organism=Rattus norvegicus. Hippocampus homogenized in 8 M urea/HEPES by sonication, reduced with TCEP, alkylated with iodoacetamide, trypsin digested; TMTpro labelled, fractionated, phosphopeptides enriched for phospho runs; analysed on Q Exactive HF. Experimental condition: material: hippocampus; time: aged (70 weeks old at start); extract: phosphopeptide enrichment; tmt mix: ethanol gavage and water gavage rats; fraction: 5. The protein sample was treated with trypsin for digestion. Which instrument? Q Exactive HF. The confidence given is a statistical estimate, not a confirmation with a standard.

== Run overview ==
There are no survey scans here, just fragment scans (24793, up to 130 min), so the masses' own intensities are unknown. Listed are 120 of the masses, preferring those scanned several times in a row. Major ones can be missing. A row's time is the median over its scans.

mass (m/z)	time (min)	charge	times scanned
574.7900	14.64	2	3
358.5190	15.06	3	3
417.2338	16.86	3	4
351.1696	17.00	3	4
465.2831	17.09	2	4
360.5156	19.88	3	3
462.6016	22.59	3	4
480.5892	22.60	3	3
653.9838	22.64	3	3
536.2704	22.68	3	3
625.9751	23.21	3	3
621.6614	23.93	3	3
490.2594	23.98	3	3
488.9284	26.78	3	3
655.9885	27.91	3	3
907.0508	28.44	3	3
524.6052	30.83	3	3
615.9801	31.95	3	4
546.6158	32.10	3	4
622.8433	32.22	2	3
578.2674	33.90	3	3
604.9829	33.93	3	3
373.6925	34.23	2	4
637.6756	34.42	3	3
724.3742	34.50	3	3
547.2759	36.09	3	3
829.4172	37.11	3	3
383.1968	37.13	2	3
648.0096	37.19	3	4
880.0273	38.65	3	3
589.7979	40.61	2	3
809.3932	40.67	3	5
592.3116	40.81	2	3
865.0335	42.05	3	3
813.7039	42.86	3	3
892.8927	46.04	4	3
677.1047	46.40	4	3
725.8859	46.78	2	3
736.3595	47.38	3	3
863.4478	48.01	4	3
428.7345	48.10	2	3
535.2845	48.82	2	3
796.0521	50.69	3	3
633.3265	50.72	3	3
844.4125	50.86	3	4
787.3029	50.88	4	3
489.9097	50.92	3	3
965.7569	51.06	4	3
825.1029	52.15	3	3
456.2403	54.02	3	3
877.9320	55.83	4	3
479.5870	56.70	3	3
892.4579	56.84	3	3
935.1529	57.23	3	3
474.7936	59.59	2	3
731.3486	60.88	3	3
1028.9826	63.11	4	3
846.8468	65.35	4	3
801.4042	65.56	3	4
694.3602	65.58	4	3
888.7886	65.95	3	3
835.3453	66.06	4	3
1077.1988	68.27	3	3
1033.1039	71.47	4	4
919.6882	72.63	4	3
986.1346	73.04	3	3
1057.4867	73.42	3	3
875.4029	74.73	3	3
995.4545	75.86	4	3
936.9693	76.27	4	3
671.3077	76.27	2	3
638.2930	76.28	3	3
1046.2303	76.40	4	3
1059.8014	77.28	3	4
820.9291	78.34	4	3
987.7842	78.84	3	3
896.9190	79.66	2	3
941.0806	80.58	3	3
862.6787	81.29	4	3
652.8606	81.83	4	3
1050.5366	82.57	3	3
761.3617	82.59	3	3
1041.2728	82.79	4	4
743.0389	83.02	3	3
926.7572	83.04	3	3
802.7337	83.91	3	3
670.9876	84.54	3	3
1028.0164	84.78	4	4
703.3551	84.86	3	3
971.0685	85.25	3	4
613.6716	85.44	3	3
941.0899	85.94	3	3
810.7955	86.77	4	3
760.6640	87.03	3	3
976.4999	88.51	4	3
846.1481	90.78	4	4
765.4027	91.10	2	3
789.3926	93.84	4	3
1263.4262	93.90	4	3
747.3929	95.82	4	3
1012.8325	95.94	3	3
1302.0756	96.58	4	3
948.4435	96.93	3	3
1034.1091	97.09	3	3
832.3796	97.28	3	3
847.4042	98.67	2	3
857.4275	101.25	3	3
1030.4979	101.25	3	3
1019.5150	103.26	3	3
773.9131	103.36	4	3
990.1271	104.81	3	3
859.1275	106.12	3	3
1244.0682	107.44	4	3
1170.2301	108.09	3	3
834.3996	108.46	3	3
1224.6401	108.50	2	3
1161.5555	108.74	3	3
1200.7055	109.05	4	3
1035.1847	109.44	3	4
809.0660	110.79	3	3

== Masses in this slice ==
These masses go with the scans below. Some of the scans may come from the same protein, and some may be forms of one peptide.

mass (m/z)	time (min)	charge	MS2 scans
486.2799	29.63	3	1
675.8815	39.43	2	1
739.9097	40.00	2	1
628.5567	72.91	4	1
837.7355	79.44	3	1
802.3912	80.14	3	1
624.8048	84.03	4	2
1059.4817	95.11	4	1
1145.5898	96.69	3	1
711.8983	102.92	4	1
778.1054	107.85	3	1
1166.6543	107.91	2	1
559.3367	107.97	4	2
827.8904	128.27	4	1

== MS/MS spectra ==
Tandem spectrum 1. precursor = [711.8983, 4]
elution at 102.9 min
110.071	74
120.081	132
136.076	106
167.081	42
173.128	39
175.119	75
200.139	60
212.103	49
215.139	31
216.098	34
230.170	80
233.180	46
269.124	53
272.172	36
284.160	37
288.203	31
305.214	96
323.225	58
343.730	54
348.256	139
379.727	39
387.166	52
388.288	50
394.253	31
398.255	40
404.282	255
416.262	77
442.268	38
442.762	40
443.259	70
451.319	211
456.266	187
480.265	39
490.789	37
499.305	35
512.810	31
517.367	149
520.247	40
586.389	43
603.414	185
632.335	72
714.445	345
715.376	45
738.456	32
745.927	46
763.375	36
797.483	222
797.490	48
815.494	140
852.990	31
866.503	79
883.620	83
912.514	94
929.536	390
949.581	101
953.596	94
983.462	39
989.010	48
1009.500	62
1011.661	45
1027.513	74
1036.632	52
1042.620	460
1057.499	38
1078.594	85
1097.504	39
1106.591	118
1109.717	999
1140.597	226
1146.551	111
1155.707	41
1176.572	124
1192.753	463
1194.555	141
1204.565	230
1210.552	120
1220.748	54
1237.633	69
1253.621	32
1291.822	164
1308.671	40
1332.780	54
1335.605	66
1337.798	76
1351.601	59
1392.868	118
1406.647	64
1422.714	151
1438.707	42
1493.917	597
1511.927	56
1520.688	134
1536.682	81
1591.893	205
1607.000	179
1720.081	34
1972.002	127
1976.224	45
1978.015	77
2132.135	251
Sequences that fit: {"[TMTpro]-VIS[Phospho]QTNLITTVT[Phospho]PEK[TMTpro]K[TMTpro]": "fairly high, 90%", "[TMTpro]-VISQT[Phospho]NLITTVT[Phospho]PEK[TMTpro]K[TMTpro]": "very low, 5%"}
Protein: Erythrocyte membrane protein band 4.1-like 3 (Epb41l3, A6KF70)
Marked peaks under the best match: 1109.717 (y4), 1493.917 (y8-H3PO4), 1192.753 (y5-H3PO4), 1042.620 (b7-H3PO4), 929.536 (b6-H3PO4), 714.445 (b4-H3PO4), 404.282 (b1), 1140.597 (b7), 451.319 (y1), 1591.893 (y8), 1607.000 (y9-H3PO4), 1291.822 (y6-H3PO4), 517.367 (b2), 815.494 (b5-H3PO4), 1392.868 (y7-H3PO4), 305.214 (whole tag), 883.620 (y2), 1027.513 (b6), 1009.500 (b6-H2O), 745.927 (y7^2+), 586.389 (b3-H3PO4), 1155.707 (b8-H3PO4), 442.268 (internal-TNLI), 216.098 (internal-TN), 1720.081 (y10-H3PO4), 852.990 (y9^2+), 215.139 (internal-IT)

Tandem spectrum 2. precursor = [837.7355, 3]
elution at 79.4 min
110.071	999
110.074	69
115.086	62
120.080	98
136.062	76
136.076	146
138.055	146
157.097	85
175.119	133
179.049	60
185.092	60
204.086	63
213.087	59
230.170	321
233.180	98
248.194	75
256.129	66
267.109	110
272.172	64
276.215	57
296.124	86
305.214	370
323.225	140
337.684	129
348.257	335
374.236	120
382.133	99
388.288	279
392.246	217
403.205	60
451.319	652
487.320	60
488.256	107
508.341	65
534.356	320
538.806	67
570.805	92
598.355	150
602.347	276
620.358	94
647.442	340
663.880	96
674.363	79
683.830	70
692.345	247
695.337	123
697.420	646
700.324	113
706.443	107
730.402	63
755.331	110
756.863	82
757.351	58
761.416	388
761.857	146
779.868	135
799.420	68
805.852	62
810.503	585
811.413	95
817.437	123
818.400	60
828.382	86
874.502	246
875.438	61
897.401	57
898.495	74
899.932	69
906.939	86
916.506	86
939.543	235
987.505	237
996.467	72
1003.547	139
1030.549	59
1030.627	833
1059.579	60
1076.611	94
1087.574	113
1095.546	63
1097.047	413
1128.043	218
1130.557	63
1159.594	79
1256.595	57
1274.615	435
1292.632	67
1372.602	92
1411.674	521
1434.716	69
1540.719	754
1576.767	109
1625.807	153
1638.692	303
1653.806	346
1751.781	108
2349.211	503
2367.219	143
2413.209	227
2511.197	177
Sequences that fit: {"[TMTpro]-S[Phospho]LDGASVNENHEIYM[Oxidation]K[TMTpro]": "fairly high, 90%"}
Protein: Erythrocyte membrane protein band 4.1-like 3 (Epb41l3, A6KF70)
Marked peaks: 110.071 (H immonium), 451.319 (y1), 697.420 (y3-CH4SO), 810.503 (y4-CH4SO), 761.416 (y3), 305.214 (whole tag), 534.356 (y2-CH4SO), 602.347 (b3-H3PO4), 692.345 (y8^2+), 874.502 (y4), 939.543 (y5-CH4SO), 2511.197 (parent), 598.355 (y2), 136.076 (Y immonium), 1003.547 (y5), 817.437 (b6-H3PO4), 700.324 (b3), 1076.611 (y6-CH4SO), 570.805 (y6^2+), 828.382 (b5), 916.506 (b7-H3PO4), 1159.594 (b9-H3PO4), 996.467 (b7-H2O), 683.830 (y8-NH3^2+), 538.806 (y6-CH4SO^2+), 730.402 (b5-H3PO4), 487.320 (b2-H3PO4), 1030.549 (b8-H3PO4), 757.351 (b4), 897.401 (b6-H2O)

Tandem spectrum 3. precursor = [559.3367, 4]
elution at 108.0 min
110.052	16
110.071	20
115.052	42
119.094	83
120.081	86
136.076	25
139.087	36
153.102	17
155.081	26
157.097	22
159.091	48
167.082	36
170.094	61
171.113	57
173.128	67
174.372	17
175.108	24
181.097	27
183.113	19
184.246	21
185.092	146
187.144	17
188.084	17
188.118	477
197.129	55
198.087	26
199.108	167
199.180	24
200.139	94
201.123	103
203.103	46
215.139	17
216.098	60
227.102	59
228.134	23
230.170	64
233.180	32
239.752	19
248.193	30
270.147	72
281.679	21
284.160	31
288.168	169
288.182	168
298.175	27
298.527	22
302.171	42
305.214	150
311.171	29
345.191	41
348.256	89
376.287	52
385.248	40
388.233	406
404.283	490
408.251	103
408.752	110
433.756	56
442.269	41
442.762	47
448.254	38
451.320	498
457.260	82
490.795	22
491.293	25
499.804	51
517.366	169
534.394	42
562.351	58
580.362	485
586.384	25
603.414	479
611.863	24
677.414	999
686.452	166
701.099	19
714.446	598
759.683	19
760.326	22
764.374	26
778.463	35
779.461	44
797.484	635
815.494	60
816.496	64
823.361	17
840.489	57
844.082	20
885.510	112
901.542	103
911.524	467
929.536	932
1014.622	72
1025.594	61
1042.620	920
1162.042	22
Relative to scan 1, the neutral mass is about 610.25 Da lighter. Recurring here: that scan's b1, b2 and y1.
Sequences that fit: {"[TMTpro]-VIS[Dehydrated]QTNLITTVTPEK[TMTpro]": "fairly high, 85%"}
Protein: Erythrocyte membrane protein band 4.1-like 3 (Epb41l3, A6KF70)
Marked peaks: 677.414 (y3), 929.536 (b6), 1042.620 (b7), 797.484 (b5-H2O), 714.446 (b4), 451.320 (y1), 404.283 (b1), 580.362 (y2), 911.524 (b6-H2O), 517.366 (b2), 199.108 (internal-TP), 686.452 (a4), 305.214 (whole tag), 185.092 (internal-TT-H2O), 901.542 (a6), 201.123 (internal-TV), 200.139 (internal-NL-CO), 1014.622 (a7), 173.128 (internal-TV-CO), 816.496 (b5 13C), 170.094 (internal-S[Dehydrated]Q-CO), 1025.594 (b7-NH3), 815.494 (b5), 216.098 (internal-TN), 227.102 (internal-PE), 562.351 (y2-H2O), 171.113 (internal-TP-CO), 197.129 (internal-IT-H2O), 376.287 (a1), 203.103 (internal-TT), 302.171 (internal-TTV), 778.463 (y4), 284.160 (internal-TTV-H2O), 311.171 (internal-IS[Dehydrated]Q), 181.097 (internal-TP-H2O), 298.175 (internal-VTP), 198.087 (internal-S[Dehydrated]Q), 586.384 (b3), 175.108 (internal-TT-CO), 228.134 (internal-NL), 281.679 (y2-H2O^2+), 183.113 (internal-IS[Dehydrated]), 215.139 (internal-IT), 187.144 (internal-IT-CO)

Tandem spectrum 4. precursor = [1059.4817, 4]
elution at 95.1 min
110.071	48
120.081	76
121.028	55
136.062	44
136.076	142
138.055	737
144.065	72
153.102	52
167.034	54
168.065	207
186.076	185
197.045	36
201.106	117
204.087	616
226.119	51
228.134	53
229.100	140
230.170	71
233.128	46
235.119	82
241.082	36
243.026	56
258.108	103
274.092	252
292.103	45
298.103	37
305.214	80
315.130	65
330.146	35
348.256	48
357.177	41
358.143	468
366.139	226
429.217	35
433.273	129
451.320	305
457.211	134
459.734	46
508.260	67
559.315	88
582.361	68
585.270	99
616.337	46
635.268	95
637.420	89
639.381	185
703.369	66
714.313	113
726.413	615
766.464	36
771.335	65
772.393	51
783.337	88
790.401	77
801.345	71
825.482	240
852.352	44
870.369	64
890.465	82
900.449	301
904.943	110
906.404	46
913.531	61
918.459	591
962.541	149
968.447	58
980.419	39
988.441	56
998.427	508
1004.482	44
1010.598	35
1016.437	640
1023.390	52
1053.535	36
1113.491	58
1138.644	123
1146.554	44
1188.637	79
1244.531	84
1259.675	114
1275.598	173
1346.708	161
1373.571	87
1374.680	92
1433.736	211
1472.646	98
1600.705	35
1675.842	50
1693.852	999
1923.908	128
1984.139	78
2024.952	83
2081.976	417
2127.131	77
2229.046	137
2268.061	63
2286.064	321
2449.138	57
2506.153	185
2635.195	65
Sequences that fit: {"[TMTpro]-QGS[Phospho]GSSQPMEVQEGYGFGTDDPYSSAEPHVSGMK[TMTpro]": "high, 99%"}
Protein: Transcription intermediary factor 1-beta (Trim28, O08629)
Marked peaks: 1693.852 (y13), 1016.437 (b7), 726.413 (y4), 918.459 (b7-H3PO4), 998.427 (b7-H2O), 358.143 (internal-PME), 2081.976 (y17), 2286.064 (y19), 451.320 (y1), 825.482 (y5), 1433.736 (y11), 2506.153 (y21), 639.381 (y3), 1275.598 (b10-H3PO4), 1346.708 (y10), 962.541 (y6), 136.076 (Y immonium), 229.100 (internal-PM), 2229.046 (y18), 457.211 (internal-PMEV), 433.273 (b1), 1923.908 (y15), 201.106 (internal-PM-CO), 1259.675 (y9), 714.313 (b4), 904.943 (y14^2+), 258.108 (internal-QE), 585.270 (internal-PMEVQ), 1472.646 (b11), 635.268 (internal-PYSSAE), 559.315 (b3-H3PO4), 783.337 (b5-H2O), 1373.571 (b10), 1244.531 (b9), 2024.952 (y16), 235.119 (internal-PH), 305.214 (whole tag), 1188.637 (y8), 790.401 (b6-H3PO4), 120.081 (F immonium), 801.345 (b5), 582.361 (y2), 703.369 (b5-H3PO4), 315.130 (internal-QEG), 2635.195 (y22), 870.369 (b6-H2O), 2268.061 (y19-H2O), 1113.491 (b8), 2449.138 (y20), 988.441 (a7), 228.134 (internal-VQ), 226.119 (internal-QP), 1675.842 (y13-H2O), 110.071 (H immonium), 616.337 (b4-H3PO4), 1146.554 (b9-H3PO4), 357.177 (internal-EVQ), 1600.705 (b12)

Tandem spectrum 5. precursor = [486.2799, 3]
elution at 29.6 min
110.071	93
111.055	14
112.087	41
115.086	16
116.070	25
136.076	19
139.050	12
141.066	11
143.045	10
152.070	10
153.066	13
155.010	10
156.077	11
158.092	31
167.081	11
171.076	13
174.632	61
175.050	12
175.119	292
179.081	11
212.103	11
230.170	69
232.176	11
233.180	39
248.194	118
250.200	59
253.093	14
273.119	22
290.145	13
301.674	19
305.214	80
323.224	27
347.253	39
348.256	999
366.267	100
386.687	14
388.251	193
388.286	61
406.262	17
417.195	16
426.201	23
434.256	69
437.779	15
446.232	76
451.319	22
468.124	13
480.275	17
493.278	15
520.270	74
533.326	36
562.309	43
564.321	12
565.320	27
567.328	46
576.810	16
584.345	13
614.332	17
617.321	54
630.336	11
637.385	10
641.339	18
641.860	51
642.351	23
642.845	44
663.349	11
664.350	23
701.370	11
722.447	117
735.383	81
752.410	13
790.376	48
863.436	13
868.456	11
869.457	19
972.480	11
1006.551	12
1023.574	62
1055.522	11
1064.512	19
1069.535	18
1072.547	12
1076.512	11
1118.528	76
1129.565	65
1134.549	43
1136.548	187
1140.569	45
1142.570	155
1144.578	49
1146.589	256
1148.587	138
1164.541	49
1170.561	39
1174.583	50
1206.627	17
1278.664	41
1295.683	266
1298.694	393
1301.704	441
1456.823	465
Sequences that fit: {"[TMTpro]-EVSDK[TMTpro]DR": "fairly high, 90%"}
Protein: Erythrocyte membrane protein band 4.1-like 3 (Epb41l3, A6KF70)
Marked peaks: 1456.823 (parent), 175.119 (y1), 722.447 (y3), 735.383 (b4), 305.214 (whole tag), 434.256 (b1), 1023.574 (y6), 641.860 (b6^2+), 112.087 (R-NH3 immonium), 533.326 (b2), 158.092 (y1-NH3), 273.119 (y2-NH3), 480.275 (parent-H2O^3+), 406.262 (a1), 584.345 (b5^2+), 290.145 (y2), 1006.551 (y6-NH3)

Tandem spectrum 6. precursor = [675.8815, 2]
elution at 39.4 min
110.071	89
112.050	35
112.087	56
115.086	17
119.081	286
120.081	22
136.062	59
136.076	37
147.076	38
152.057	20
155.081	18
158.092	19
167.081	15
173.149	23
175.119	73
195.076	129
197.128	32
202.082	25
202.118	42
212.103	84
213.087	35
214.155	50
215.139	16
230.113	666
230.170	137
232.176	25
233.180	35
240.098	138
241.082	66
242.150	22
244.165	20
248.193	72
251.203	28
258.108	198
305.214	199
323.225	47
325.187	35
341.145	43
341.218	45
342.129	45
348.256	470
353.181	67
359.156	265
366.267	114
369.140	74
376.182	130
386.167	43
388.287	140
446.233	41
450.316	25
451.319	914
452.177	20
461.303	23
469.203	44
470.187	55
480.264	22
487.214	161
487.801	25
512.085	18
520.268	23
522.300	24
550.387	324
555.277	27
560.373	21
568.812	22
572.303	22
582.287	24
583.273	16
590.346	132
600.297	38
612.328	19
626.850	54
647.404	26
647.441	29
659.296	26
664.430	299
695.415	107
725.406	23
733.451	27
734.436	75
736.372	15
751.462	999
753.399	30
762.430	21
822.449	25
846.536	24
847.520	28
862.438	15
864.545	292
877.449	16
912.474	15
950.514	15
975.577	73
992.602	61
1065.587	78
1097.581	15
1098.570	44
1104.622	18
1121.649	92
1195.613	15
Sequences that fit: {"TQEQISNVK[TMTpro]": "high, 99%"}
Protein: Lasp-2 (Nebl, A6JM82)
Marked peaks: 751.462 (y4), 451.319 (y1), 230.113 (b2), 550.387 (y2), 664.430 (y3), 864.545 (y5), 359.156 (b3), 305.214 (whole tag), 258.108 (internal-QE), 487.214 (b4), 240.098 (internal-QE-H2O), 1121.649 (y7), 212.103 (b2-H2O), 734.436 (y4-NH3), 975.577 (y6-NH3), 992.602 (y6), 470.187 (b4-NH3), 214.155 (internal-QI-CO), 342.129 (b3-NH3), 469.203 (b4-H2O), 341.145 (b3-H2O), 386.167 (internal-QEQ), 202.118 (a2), 600.297 (b5), 213.087 (b2-NH3), 847.520 (y5-NH3), 733.451 (y4-H2O), 647.404 (y3-NH3), 202.082 (internal-SN), 487.801 (y6-H2O^2+), 846.536 (y5-H2O), 582.287 (b5-H2O), 572.303 (a5), 242.150 (internal-QI), 1104.622 (y7-NH3), 583.273 (b5-NH3)

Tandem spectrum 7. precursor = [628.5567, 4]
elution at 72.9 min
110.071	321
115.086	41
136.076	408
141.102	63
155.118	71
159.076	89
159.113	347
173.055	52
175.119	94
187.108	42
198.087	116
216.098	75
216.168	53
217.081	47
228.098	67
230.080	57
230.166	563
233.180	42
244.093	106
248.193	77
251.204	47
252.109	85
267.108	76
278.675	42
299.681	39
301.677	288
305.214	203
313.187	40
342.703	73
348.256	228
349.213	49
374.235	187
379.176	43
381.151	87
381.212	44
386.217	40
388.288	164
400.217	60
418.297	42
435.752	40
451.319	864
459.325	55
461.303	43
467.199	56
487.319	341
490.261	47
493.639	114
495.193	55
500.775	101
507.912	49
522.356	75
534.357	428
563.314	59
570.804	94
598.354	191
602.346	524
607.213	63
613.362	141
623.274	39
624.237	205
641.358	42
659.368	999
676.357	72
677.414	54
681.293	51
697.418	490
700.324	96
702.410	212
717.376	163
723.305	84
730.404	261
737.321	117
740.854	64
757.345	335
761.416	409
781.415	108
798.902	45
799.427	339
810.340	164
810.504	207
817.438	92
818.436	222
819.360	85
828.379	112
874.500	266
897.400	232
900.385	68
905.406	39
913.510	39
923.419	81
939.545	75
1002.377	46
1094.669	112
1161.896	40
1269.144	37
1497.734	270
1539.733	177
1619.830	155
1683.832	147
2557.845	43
Same neutral mass as scan 2, in a different charge state, but 7 min earlier. Recurring here: that scan's b3, b4, b5, y1, y2, y3, y4 and y6^2+.
Sequences that fit: {"[TMTpro]-S[Phospho]LDGASVNENHEIYM[Oxidation]K[TMTpro]": "high, 99%"}
Protein: Erythrocyte membrane protein band 4.1-like 3 (Epb41l3, A6KF70)
Marked peaks: 659.368 (b4-H3PO4), 451.319 (y1), 602.346 (b3-H3PO4), 697.418 (y3-CH4SO), 534.357 (y2-CH4SO), 761.416 (y3), 136.076 (Y immonium), 159.113 (internal-SV-CO), 487.319 (b2-H3PO4), 757.345 (b4), 110.071 (H immonium), 1497.734 (y9), 874.500 (y4), 730.404 (b5-H3PO4), 897.400 (b6-H2O), 810.504 (y4-CH4SO), 305.214 (whole tag), 598.354 (y2), 1539.733 (b12-H3PO4), 1619.830 (y11-CH4SO), 1683.832 (y11), 198.087 (internal-GAS-H2O), 828.379 (b5), 244.093 (internal-NE), 700.324 (b3), 570.804 (y6^2+), 817.438 (b6-H3PO4), 159.076 (internal-AS), 381.151 (internal-ENH), 252.109 (internal-NH), 819.360 (b12^2+), 267.108 (internal-HE), 216.098 (internal-GAS), 939.545 (y5-CH4SO), 740.854 (y9-NH3^2+), 495.193 (internal-NENH), 173.055 (internal-DG), 349.213 (y3-CH4SO^2+), 798.902 (y10^2+), 381.212 (y3^2+), 187.108 (internal-SV), 299.681 (y2^2+)

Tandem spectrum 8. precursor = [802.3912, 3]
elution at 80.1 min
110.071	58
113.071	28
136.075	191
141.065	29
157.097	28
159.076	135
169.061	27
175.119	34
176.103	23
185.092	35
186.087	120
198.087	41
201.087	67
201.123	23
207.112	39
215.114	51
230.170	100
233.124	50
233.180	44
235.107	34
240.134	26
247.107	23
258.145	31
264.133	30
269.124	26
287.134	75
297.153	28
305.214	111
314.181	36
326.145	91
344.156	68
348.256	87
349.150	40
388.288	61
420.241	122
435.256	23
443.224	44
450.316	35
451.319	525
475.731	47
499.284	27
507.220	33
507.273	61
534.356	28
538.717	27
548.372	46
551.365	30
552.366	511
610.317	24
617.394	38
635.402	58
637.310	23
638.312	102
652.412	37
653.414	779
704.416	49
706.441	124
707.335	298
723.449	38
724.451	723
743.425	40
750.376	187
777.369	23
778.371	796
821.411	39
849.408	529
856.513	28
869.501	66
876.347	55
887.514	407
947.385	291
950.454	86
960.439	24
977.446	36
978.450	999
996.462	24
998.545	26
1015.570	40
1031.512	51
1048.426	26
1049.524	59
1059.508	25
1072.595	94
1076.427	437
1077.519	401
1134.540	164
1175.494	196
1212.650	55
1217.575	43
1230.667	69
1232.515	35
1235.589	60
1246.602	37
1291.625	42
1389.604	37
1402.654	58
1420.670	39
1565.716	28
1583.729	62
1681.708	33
Sequences that fit: {"[TMTpro]-DSMS[Phospho]AAEVGTGQYATTK[TMTpro]": "high, 99%"}
Protein: Erythrocyte membrane protein band 4.1-like 3 (Epb41l3, A6KF70)
Marked peaks: 978.450 (b7-H3PO4), 778.371 (b5-H3PO4), 653.414 (y3), 724.451 (y4), 849.408 (b6-H3PO4), 451.319 (y1), 552.366 (y2), 1076.427 (b7), 887.514 (y5), 1077.519 (b8-H3PO4), 707.335 (b4-H3PO4), 947.385 (b6), 1175.494 (b8), 136.075 (Y immonium), 1134.540 (b9-H3PO4), 159.076 (internal-GT), 706.441 (y4-H2O), 420.241 (b1), 186.087 (internal-GQ), 305.214 (whole tag), 638.312 (b3), 1072.595 (y7), 287.134 (internal-TGQ), 1230.667 (y9), 344.156 (internal-GTGQ), 201.087 (internal-AE), 869.501 (y5-H2O), 1583.729 (b13-H3PO4), 507.273 (b2), 1235.589 (b10-H3PO4), 635.402 (y3-H2O), 876.347 (b5), 1212.650 (y9-H2O), 349.150 (internal-GQY), 1015.570 (y6), 207.112 (internal-YA-CO), 1420.670 (b12-H3PO4), 1232.515 (b9), 235.107 (internal-YA), 1681.708 (b13), 258.145 (internal-VGT), 141.065 (internal-GT-H2O), 157.097 (internal-VG), 534.356 (y2-H2O), 499.284 (y6-H2O^2+), 269.124 (internal-TGQ-H2O), 1048.426 (a7), 240.134 (internal-VGT-H2O), 998.545 (y6-NH3), 610.317 (a3), 435.256 (y5-H2O^2+)

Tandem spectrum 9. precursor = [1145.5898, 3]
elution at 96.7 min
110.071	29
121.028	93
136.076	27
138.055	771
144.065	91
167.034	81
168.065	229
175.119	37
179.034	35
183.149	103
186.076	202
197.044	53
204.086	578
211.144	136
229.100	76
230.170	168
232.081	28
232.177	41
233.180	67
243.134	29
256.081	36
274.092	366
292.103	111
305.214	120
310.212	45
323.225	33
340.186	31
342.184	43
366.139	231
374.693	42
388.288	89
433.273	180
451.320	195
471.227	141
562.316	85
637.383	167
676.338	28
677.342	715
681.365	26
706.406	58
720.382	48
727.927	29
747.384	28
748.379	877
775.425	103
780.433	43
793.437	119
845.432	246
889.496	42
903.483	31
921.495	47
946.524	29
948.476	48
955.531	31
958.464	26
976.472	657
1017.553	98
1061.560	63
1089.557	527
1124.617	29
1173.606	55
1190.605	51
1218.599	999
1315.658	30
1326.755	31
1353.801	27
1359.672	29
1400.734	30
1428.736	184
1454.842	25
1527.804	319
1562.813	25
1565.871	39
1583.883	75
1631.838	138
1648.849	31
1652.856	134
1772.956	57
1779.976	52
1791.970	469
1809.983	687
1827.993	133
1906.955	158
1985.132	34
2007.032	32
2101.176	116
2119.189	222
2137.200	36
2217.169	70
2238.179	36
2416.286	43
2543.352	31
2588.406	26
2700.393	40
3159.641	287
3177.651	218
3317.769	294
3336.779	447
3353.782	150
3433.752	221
Sequences that fit: {"[TMTpro]-QEDAPMIEPLVPEETK[TMTpro]QSS[Phospho]GEK[TMTpro]": "fairly high, 85%", "[TMTpro]-QEDAPMIEPLVPEETK[TMTpro]QS[Phospho]SGEK[TMTpro]": "very low, 15%"}
Protein: Erythrocyte membrane protein band 4.1-like 3 (Epb41l3, A6KF70)
Marked peaks under the best match: 1218.599 (b8), 748.379 (b4), 677.342 (b3), 1809.983 (y11-H3PO4), 976.472 (b6), 1089.557 (b7), 1527.804 (b11), 845.432 (b5), 2119.189 (y14-H3PO4), 451.320 (y1), 1428.736 (b10), 433.273 (b1), 637.383 (y3), 471.227 (internal-PMIE), 211.144 (internal-PL), 305.214 (whole tag), 793.437 (y5-H3PO4), 183.149 (internal-PL-CO), 1017.553 (internal-PEETK[TMTpro]Q), 562.316 (b2), 229.100 (internal-PM), 1583.883 (y9-H3PO4), 2217.169 (y14), 1061.560 (a7), 706.406 (y4-H3PO4), 1173.606 (y15^2+), 1190.605 (a8), 948.476 (a6), 720.382 (a4), 921.495 (y6-H3PO4), 310.212 (internal-PLV), 2416.286 (b16), 342.184 (internal-PMI), 889.496 (internal-PEETK[TMTpro]), 2700.393 (b19-H3PO4), 2007.032 (y12), 340.186 (internal-IEP), 1400.734 (a10), 1315.658 (b9), 1124.617 (y15-H3PO4^2+), 243.134 (internal-IE), 727.927 (y8-H3PO4^2+), 1353.801 (y7-H3PO4), 681.365 (internal-PMIEPL), 958.464 (b6-H2O), 1454.842 (y8-H3PO4)

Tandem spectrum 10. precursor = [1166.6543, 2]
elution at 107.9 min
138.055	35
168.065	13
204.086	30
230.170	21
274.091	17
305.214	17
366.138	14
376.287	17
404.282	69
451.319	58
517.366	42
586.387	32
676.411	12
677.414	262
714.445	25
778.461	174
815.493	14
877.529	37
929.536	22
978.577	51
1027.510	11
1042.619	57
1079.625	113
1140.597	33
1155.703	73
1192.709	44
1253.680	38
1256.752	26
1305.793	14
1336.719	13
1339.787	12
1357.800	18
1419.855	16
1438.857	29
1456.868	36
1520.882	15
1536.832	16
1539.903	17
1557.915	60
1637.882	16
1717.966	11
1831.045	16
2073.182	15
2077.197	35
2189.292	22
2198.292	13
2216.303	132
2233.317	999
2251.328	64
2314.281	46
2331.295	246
Compared with scan 1, the neutral mass is about 512.27 Da lighter. The peaks in common include that scan's b1, b2, b6, b7 and y1. Shifted by that mass: that scan's y8 to 1079.625 (y7 here).
Sequences that fit: {"[TMTpro]-VIS[Phospho]QTNLITTVTPEK[TMTpro]": "high, 98%"}
Protein: Erythrocyte membrane protein band 4.1-like 3 (Epb41l3, A6KF70)
Marked peaks: 677.414 (y3), 778.461 (y4), 1079.625 (y7), 1155.703 (b8-H3PO4), 404.282 (b1), 1557.915 (b12-H3PO4), 451.319 (y1), 1042.619 (b7-H3PO4), 978.577 (y6), 1192.709 (y8), 517.366 (b2), 1253.680 (b8), 877.529 (y5), 1456.868 (b11-H3PO4), 1140.597 (b7), 586.387 (b3-H3PO4), 1256.752 (b9-H3PO4), 714.445 (b4-H3PO4), 929.536 (b6-H3PO4), 1357.800 (b10-H3PO4), 305.214 (whole tag), 376.287 (a1), 1536.832 (b11-H2O), 1831.045 (y14-H3PO4), 1637.882 (b12-H2O), 1520.882 (y11), 1305.793 (y9), 815.493 (b5-H3PO4), 1336.719 (b9-H2O), 1027.510 (b6), 1717.966 (y13-H3PO4)

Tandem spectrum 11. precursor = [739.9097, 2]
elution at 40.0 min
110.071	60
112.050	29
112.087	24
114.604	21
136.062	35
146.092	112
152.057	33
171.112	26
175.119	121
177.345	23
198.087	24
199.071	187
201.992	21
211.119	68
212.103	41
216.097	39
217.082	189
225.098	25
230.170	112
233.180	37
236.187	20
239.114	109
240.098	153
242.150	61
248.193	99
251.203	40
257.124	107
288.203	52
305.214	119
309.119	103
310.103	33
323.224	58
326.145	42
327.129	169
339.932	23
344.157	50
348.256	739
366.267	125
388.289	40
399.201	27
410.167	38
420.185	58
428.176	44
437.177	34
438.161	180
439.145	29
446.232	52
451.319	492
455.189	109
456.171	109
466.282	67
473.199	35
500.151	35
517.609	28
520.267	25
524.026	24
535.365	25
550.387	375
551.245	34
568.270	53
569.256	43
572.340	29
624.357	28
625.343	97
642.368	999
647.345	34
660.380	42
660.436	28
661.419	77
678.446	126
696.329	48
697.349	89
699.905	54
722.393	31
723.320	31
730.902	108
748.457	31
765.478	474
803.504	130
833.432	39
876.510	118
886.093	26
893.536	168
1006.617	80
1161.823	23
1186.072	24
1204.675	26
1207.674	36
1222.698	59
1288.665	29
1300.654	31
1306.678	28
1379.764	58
Sequences that fit: {"QQSELQSQVK[TMTpro]": "high, 99%"}
Protein: Lasp-2 (Nebl, A6JM82)
Marked peaks: 451.319 (y1), 765.478 (y4), 550.387 (y2), 327.129 (b3-NH3), 893.536 (y5), 240.098 (b2-NH3), 678.446 (y3), 305.214 (whole tag), 876.510 (y5-NH3), 239.114 (b2-H2O), 455.189 (b4-H2O), 456.171 (b4-NH3), 730.902 (parent-H2O^2+), 257.124 (b2), 1006.617 (y6), 661.419 (y3-NH3), 1222.698 (y8), 568.270 (b5-H2O), 344.157 (b3), 696.329 (b6-H2O), 569.256 (b5-NH3), 326.145 (b3-H2O), 473.199 (b4), 748.457 (y4-NH3), 660.436 (y3-H2O), 1204.675 (y8-H2O)

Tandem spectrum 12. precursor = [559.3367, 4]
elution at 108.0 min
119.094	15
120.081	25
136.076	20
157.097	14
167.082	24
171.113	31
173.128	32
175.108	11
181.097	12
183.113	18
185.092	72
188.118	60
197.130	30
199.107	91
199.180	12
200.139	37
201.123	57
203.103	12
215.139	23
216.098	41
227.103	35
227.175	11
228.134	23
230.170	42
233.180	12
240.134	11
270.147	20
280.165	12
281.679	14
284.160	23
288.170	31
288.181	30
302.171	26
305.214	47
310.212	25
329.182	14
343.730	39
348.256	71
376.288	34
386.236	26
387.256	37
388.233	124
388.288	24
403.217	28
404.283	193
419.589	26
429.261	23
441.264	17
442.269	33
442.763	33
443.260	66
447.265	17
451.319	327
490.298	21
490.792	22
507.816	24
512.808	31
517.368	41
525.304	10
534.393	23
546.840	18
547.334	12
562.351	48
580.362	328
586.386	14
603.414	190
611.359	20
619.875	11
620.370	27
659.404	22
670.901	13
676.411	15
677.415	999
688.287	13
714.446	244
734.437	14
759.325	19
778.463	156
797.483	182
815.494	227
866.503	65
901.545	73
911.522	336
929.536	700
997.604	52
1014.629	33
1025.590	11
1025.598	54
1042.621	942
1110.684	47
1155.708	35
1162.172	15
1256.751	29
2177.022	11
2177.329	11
The same precursor as scan 3 and at about the same time. Shared peaks include that scan's b4, b5, b6, b7, y1, y2, y3 and y4.
Sequences that fit: {"[TMTpro]-VIS[Dehydrated]QTNLITTVTPEK[TMTpro]": "medium, 80%", "[TMTpro]-VISQT[Dehydrated]NLITTVTPEK[TMTpro]": "very low, 5%"}
Protein: Erythrocyte membrane protein band 4.1-like 3 (Epb41l3, A6KF70)
Marked peaks under the best match: 677.415 (y3), 1042.621 (b7), 929.536 (b6), 911.522 (b6-H2O), 580.362 (y2), 451.319 (y1), 714.446 (b4), 815.494 (b5), 404.283 (b1), 797.483 (b5-H2O), 778.463 (y4), 199.107 (internal-TP), 901.545 (a6), 185.092 (internal-TT-H2O), 201.123 (internal-TV), 1025.598 (b7-NH3), 562.351 (y2-H2O), 305.214 (whole tag), 216.098 (internal-TN), 517.368 (b2), 200.139 (internal-NL-CO), 227.103 (internal-PE), 1155.708 (b8), 376.288 (a1), 1014.629 (a7), 442.269 (internal-TNLI), 173.128 (internal-TV-CO), 171.113 (internal-TP-CO), 197.130 (internal-IT-H2O), 1256.751 (b9), 403.217 (internal-TTVT), 302.171 (internal-TTV), 228.134 (internal-NL), 215.139 (internal-IT), 284.160 (internal-TTV-H2O), 659.404 (y3-H2O), 183.113 (internal-IS[Dehydrated]), 281.679 (y2-H2O^2+), 329.182 (internal-TNL), 586.386 (b3), 199.180 (internal-LI-CO), 203.103 (internal-TT), 181.097 (internal-TP-H2O), 227.175 (internal-LI), 175.108 (internal-TT-CO)

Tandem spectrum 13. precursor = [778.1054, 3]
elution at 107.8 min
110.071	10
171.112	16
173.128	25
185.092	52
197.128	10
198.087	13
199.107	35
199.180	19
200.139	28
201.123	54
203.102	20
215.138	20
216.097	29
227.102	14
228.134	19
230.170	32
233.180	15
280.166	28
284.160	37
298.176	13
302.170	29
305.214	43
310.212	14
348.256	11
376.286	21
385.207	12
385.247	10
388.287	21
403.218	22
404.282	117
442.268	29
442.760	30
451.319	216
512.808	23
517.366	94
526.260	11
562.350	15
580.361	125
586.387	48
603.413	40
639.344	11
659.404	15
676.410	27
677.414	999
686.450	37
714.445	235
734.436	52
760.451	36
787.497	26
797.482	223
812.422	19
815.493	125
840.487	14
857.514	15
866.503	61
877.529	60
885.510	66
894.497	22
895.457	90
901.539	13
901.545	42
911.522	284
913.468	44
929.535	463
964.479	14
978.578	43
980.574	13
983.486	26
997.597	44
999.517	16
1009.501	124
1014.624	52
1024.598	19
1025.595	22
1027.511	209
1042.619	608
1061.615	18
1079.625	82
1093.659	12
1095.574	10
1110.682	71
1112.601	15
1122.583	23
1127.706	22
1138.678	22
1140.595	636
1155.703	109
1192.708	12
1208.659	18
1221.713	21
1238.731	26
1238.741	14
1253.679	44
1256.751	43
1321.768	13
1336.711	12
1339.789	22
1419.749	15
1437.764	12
The same neutral mass as scan 10, in a different charge state and at about the same time. Shared peaks include that scan's b7, b8, y1, y3, y5, y6, y7 and y8.
Sequences that fit: {"[TMTpro]-VIS[Phospho]QTNLITTVTPEK[TMTpro]": "high, 99%"}
Protein: Erythrocyte membrane protein band 4.1-like 3 (Epb41l3, A6KF70)
Marked peaks: 677.414 (y3), 1140.595 (b7), 1042.619 (b7-H3PO4), 929.535 (b6-H3PO4), 714.445 (b4-H3PO4), 451.319 (y1), 1027.511 (b6), 815.493 (b5-H3PO4), 580.361 (y2), 1009.501 (b6-H2O), 404.282 (b1), 1155.703 (b8-H3PO4), 517.366 (b2), 895.457 (b5-H2O), 1079.625 (y7), 877.529 (y5), 201.123 (internal-TV), 185.092 (internal-TT-H2O), 586.387 (b3-H3PO4), 1253.679 (b8), 913.468 (b5), 1256.751 (b9-H3PO4), 978.578 (y6), 305.214 (whole tag), 284.160 (internal-TTV-H2O), 760.451 (y4-H2O), 199.107 (internal-TP), 216.097 (internal-TN), 302.170 (internal-TTV), 442.268 (internal-TNLI), 200.139 (internal-NL-CO), 280.166 (internal-VTP-H2O), 173.128 (internal-TV-CO), 1122.583 (b7-H2O), 403.218 (internal-TTVT), 376.286 (a1), 215.138 (internal-IT), 203.102 (internal-TT), 812.422 (b4), 228.134 (internal-NL), 1061.615 (y7-H2O), 999.517 (a6), 171.112 (internal-TP-CO), 1112.601 (a7), 659.404 (y3-H2O), 562.350 (y2-H2O), 227.102 (internal-PE), 298.176 (internal-VTP), 198.087 (internal-TN-H2O), 1336.711 (b9-H2O), 1192.708 (y8), 1437.764 (b10-H2O), 197.128 (internal-IT-H2O)

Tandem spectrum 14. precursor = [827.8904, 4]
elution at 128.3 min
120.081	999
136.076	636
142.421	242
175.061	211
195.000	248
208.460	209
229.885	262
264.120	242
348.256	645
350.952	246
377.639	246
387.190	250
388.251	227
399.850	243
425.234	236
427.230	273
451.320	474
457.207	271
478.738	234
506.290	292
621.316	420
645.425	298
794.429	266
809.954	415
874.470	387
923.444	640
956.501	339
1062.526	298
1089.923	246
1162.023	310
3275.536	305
Sequences that fit: {"[TMTpro]-GSGDTSNFDDYEEEEIRVS[Phospho]ITEK[TMTpro]": "low, 60%", "[TMTpro]-GSGDTSNFDDYEEEEIRVSIT[Phospho]EK[TMTpro]": "very low, 25%"}
Protein: cAMP-dependent protein kinase catalytic subunit beta (Prkacb, P68182)
Marked peaks under the best match: 120.081 (F immonium), 923.444 (b7), 136.076 (Y immonium), 451.320 (y1), 621.316 (b4), 809.954 (y11-H3PO4^2+), 874.470 (y12-H3PO4^2+), 1062.526 (y14^2+), 506.290 (b3), 794.429 (y10^2+)

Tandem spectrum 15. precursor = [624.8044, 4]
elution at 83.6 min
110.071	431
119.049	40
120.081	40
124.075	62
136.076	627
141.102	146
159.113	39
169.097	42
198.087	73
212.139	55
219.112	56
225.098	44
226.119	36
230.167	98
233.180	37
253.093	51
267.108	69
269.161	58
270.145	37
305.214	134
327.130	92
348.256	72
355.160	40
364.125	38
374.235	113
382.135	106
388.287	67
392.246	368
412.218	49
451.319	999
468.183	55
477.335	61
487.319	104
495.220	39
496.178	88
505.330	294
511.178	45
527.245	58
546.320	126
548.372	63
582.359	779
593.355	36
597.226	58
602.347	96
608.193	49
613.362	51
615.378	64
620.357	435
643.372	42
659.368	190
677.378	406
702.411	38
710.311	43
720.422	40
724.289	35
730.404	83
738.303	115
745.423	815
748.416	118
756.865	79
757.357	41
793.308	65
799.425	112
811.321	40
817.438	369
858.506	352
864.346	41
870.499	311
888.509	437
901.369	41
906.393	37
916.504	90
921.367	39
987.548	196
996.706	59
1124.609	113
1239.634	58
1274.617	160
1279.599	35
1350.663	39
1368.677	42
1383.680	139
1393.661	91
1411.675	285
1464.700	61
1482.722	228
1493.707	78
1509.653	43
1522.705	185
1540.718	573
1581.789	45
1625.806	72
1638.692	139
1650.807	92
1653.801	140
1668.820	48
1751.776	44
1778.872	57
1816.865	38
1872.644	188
Sequences that fit: {"[TMTpro]-SLDGAS[Phospho]VNEN[Deamidated]HEIYMK[TMTpro]": "fairly high, 90%"}
Protein: Erythrocyte membrane protein band 4.1-like 3 (Epb41l3, A6KF70)
Marked peaks: 451.319 (y1), 745.423 (y3), 582.359 (y2), 136.076 (Y immonium), 1540.718 (b12-H3PO4), 620.357 (b3), 110.071 (H immonium), 677.378 (b4), 817.438 (b6-H3PO4), 392.246 (b1), 858.506 (y4), 505.330 (b2), 1411.675 (b11-H3PO4), 1482.722 (y9), 987.548 (y5), 659.368 (b4-H2O), 1274.617 (b10-H3PO4), 1653.801 (b13-H3PO4), 1638.692 (b12), 305.214 (whole tag), 748.416 (b5), 1124.609 (y6), 382.135 (internal-EN[Deamidated]H), 487.319 (b2-H2O), 602.347 (b3-H2O), 1650.807 (y11-H3PO4), 916.504 (b7-H3PO4), 496.178 (internal-NEN[Deamidated]H), 730.404 (b5-H2O), 267.108 (internal-HE), 1464.700 (y9-H2O), 477.335 (a2), 1239.634 (y7), 1778.872 (y13-H3PO4), 253.093 (internal-N[Deamidated]H), 511.178 (internal-EN[Deamidated]HE), 1581.789 (y10), 1751.776 (b13), 225.098 (internal-N[Deamidated]H-CO), 1509.653 (b11), 1368.677 (y8), 720.422 (a5), 495.220 (internal-N[Deamidated]HEI), 1350.663 (y8-H2O), 364.125 (internal-EN[Deamidated]H-H2O), 1816.865 (b14-H3PO4)

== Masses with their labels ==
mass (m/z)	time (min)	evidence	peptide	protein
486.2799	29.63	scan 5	[TMTpro]-EVSDK[TMTpro]DR	Epb41l3
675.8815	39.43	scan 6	TQEQISNVK[TMTpro]	Nebl
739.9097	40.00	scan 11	QQSELQSQVK[TMTpro]	Nebl
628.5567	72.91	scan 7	[TMTpro]-S[Phospho]LDGASVNENHEIYM[Oxidation]K[TMTpro]	Epb41l3
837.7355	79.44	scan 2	[TMTpro]-S[Phospho]LDGASVNENHEIYM[Oxidation]K[TMTpro]	Epb41l3
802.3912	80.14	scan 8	[TMTpro]-DSMS[Phospho]AAEVGTGQYATTK[TMTpro]	Epb41l3
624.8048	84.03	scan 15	[TMTpro]-SLDGAS[Phospho]VNEN[Deamidated]HEIYMK[TMTpro]	Epb41l3
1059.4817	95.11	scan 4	[TMTpro]-QGS[Phospho]GSSQPMEVQEGYGFGTDDPYSSAEPHVSGMK[TMTpro]	Trim28
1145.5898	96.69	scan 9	[TMTpro]-QEDAPMIEPLVPEETK[TMTpro]QSS[Phospho]GEK[TMTpro] (site uncertain)	Epb41l3
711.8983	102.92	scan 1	[TMTpro]-VIS[Phospho]QTNLITTVT[Phospho]PEK[TMTpro]K[TMTpro] (site uncertain)	Epb41l3
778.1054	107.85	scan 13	[TMTpro]-VIS[Phospho]QTNLITTVTPEK[TMTpro]	Epb41l3
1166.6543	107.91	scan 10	[TMTpro]-VIS[Phospho]QTNLITTVTPEK[TMTpro]	Epb41l3
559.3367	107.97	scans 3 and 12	[TMTpro]-VIS[Dehydrated]QTNLITTVTPEK[TMTpro]	Epb41l3
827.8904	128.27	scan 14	[TMTpro]-GSGDTSNFDDYEEEEIRVS[Phospho]ITEK[TMTpro] (site uncertain)	Prkacb

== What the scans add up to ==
- Scans 1, 2, 3, 5, 7, 8, 9, 10, 12, 13 and 15: 6 peptides of Erythrocyte membrane protein band 4.1-like 3 (Epb41l3, A6KF70). These scans cover residues 64-70, 446-494 and 786-807 of its 1105 residues.
- Scans 6 and 11: 2 peptides of Lasp-2 (Nebl, A6JM82). These scans cover residues 76-85 and 113-121 of its 270 residues.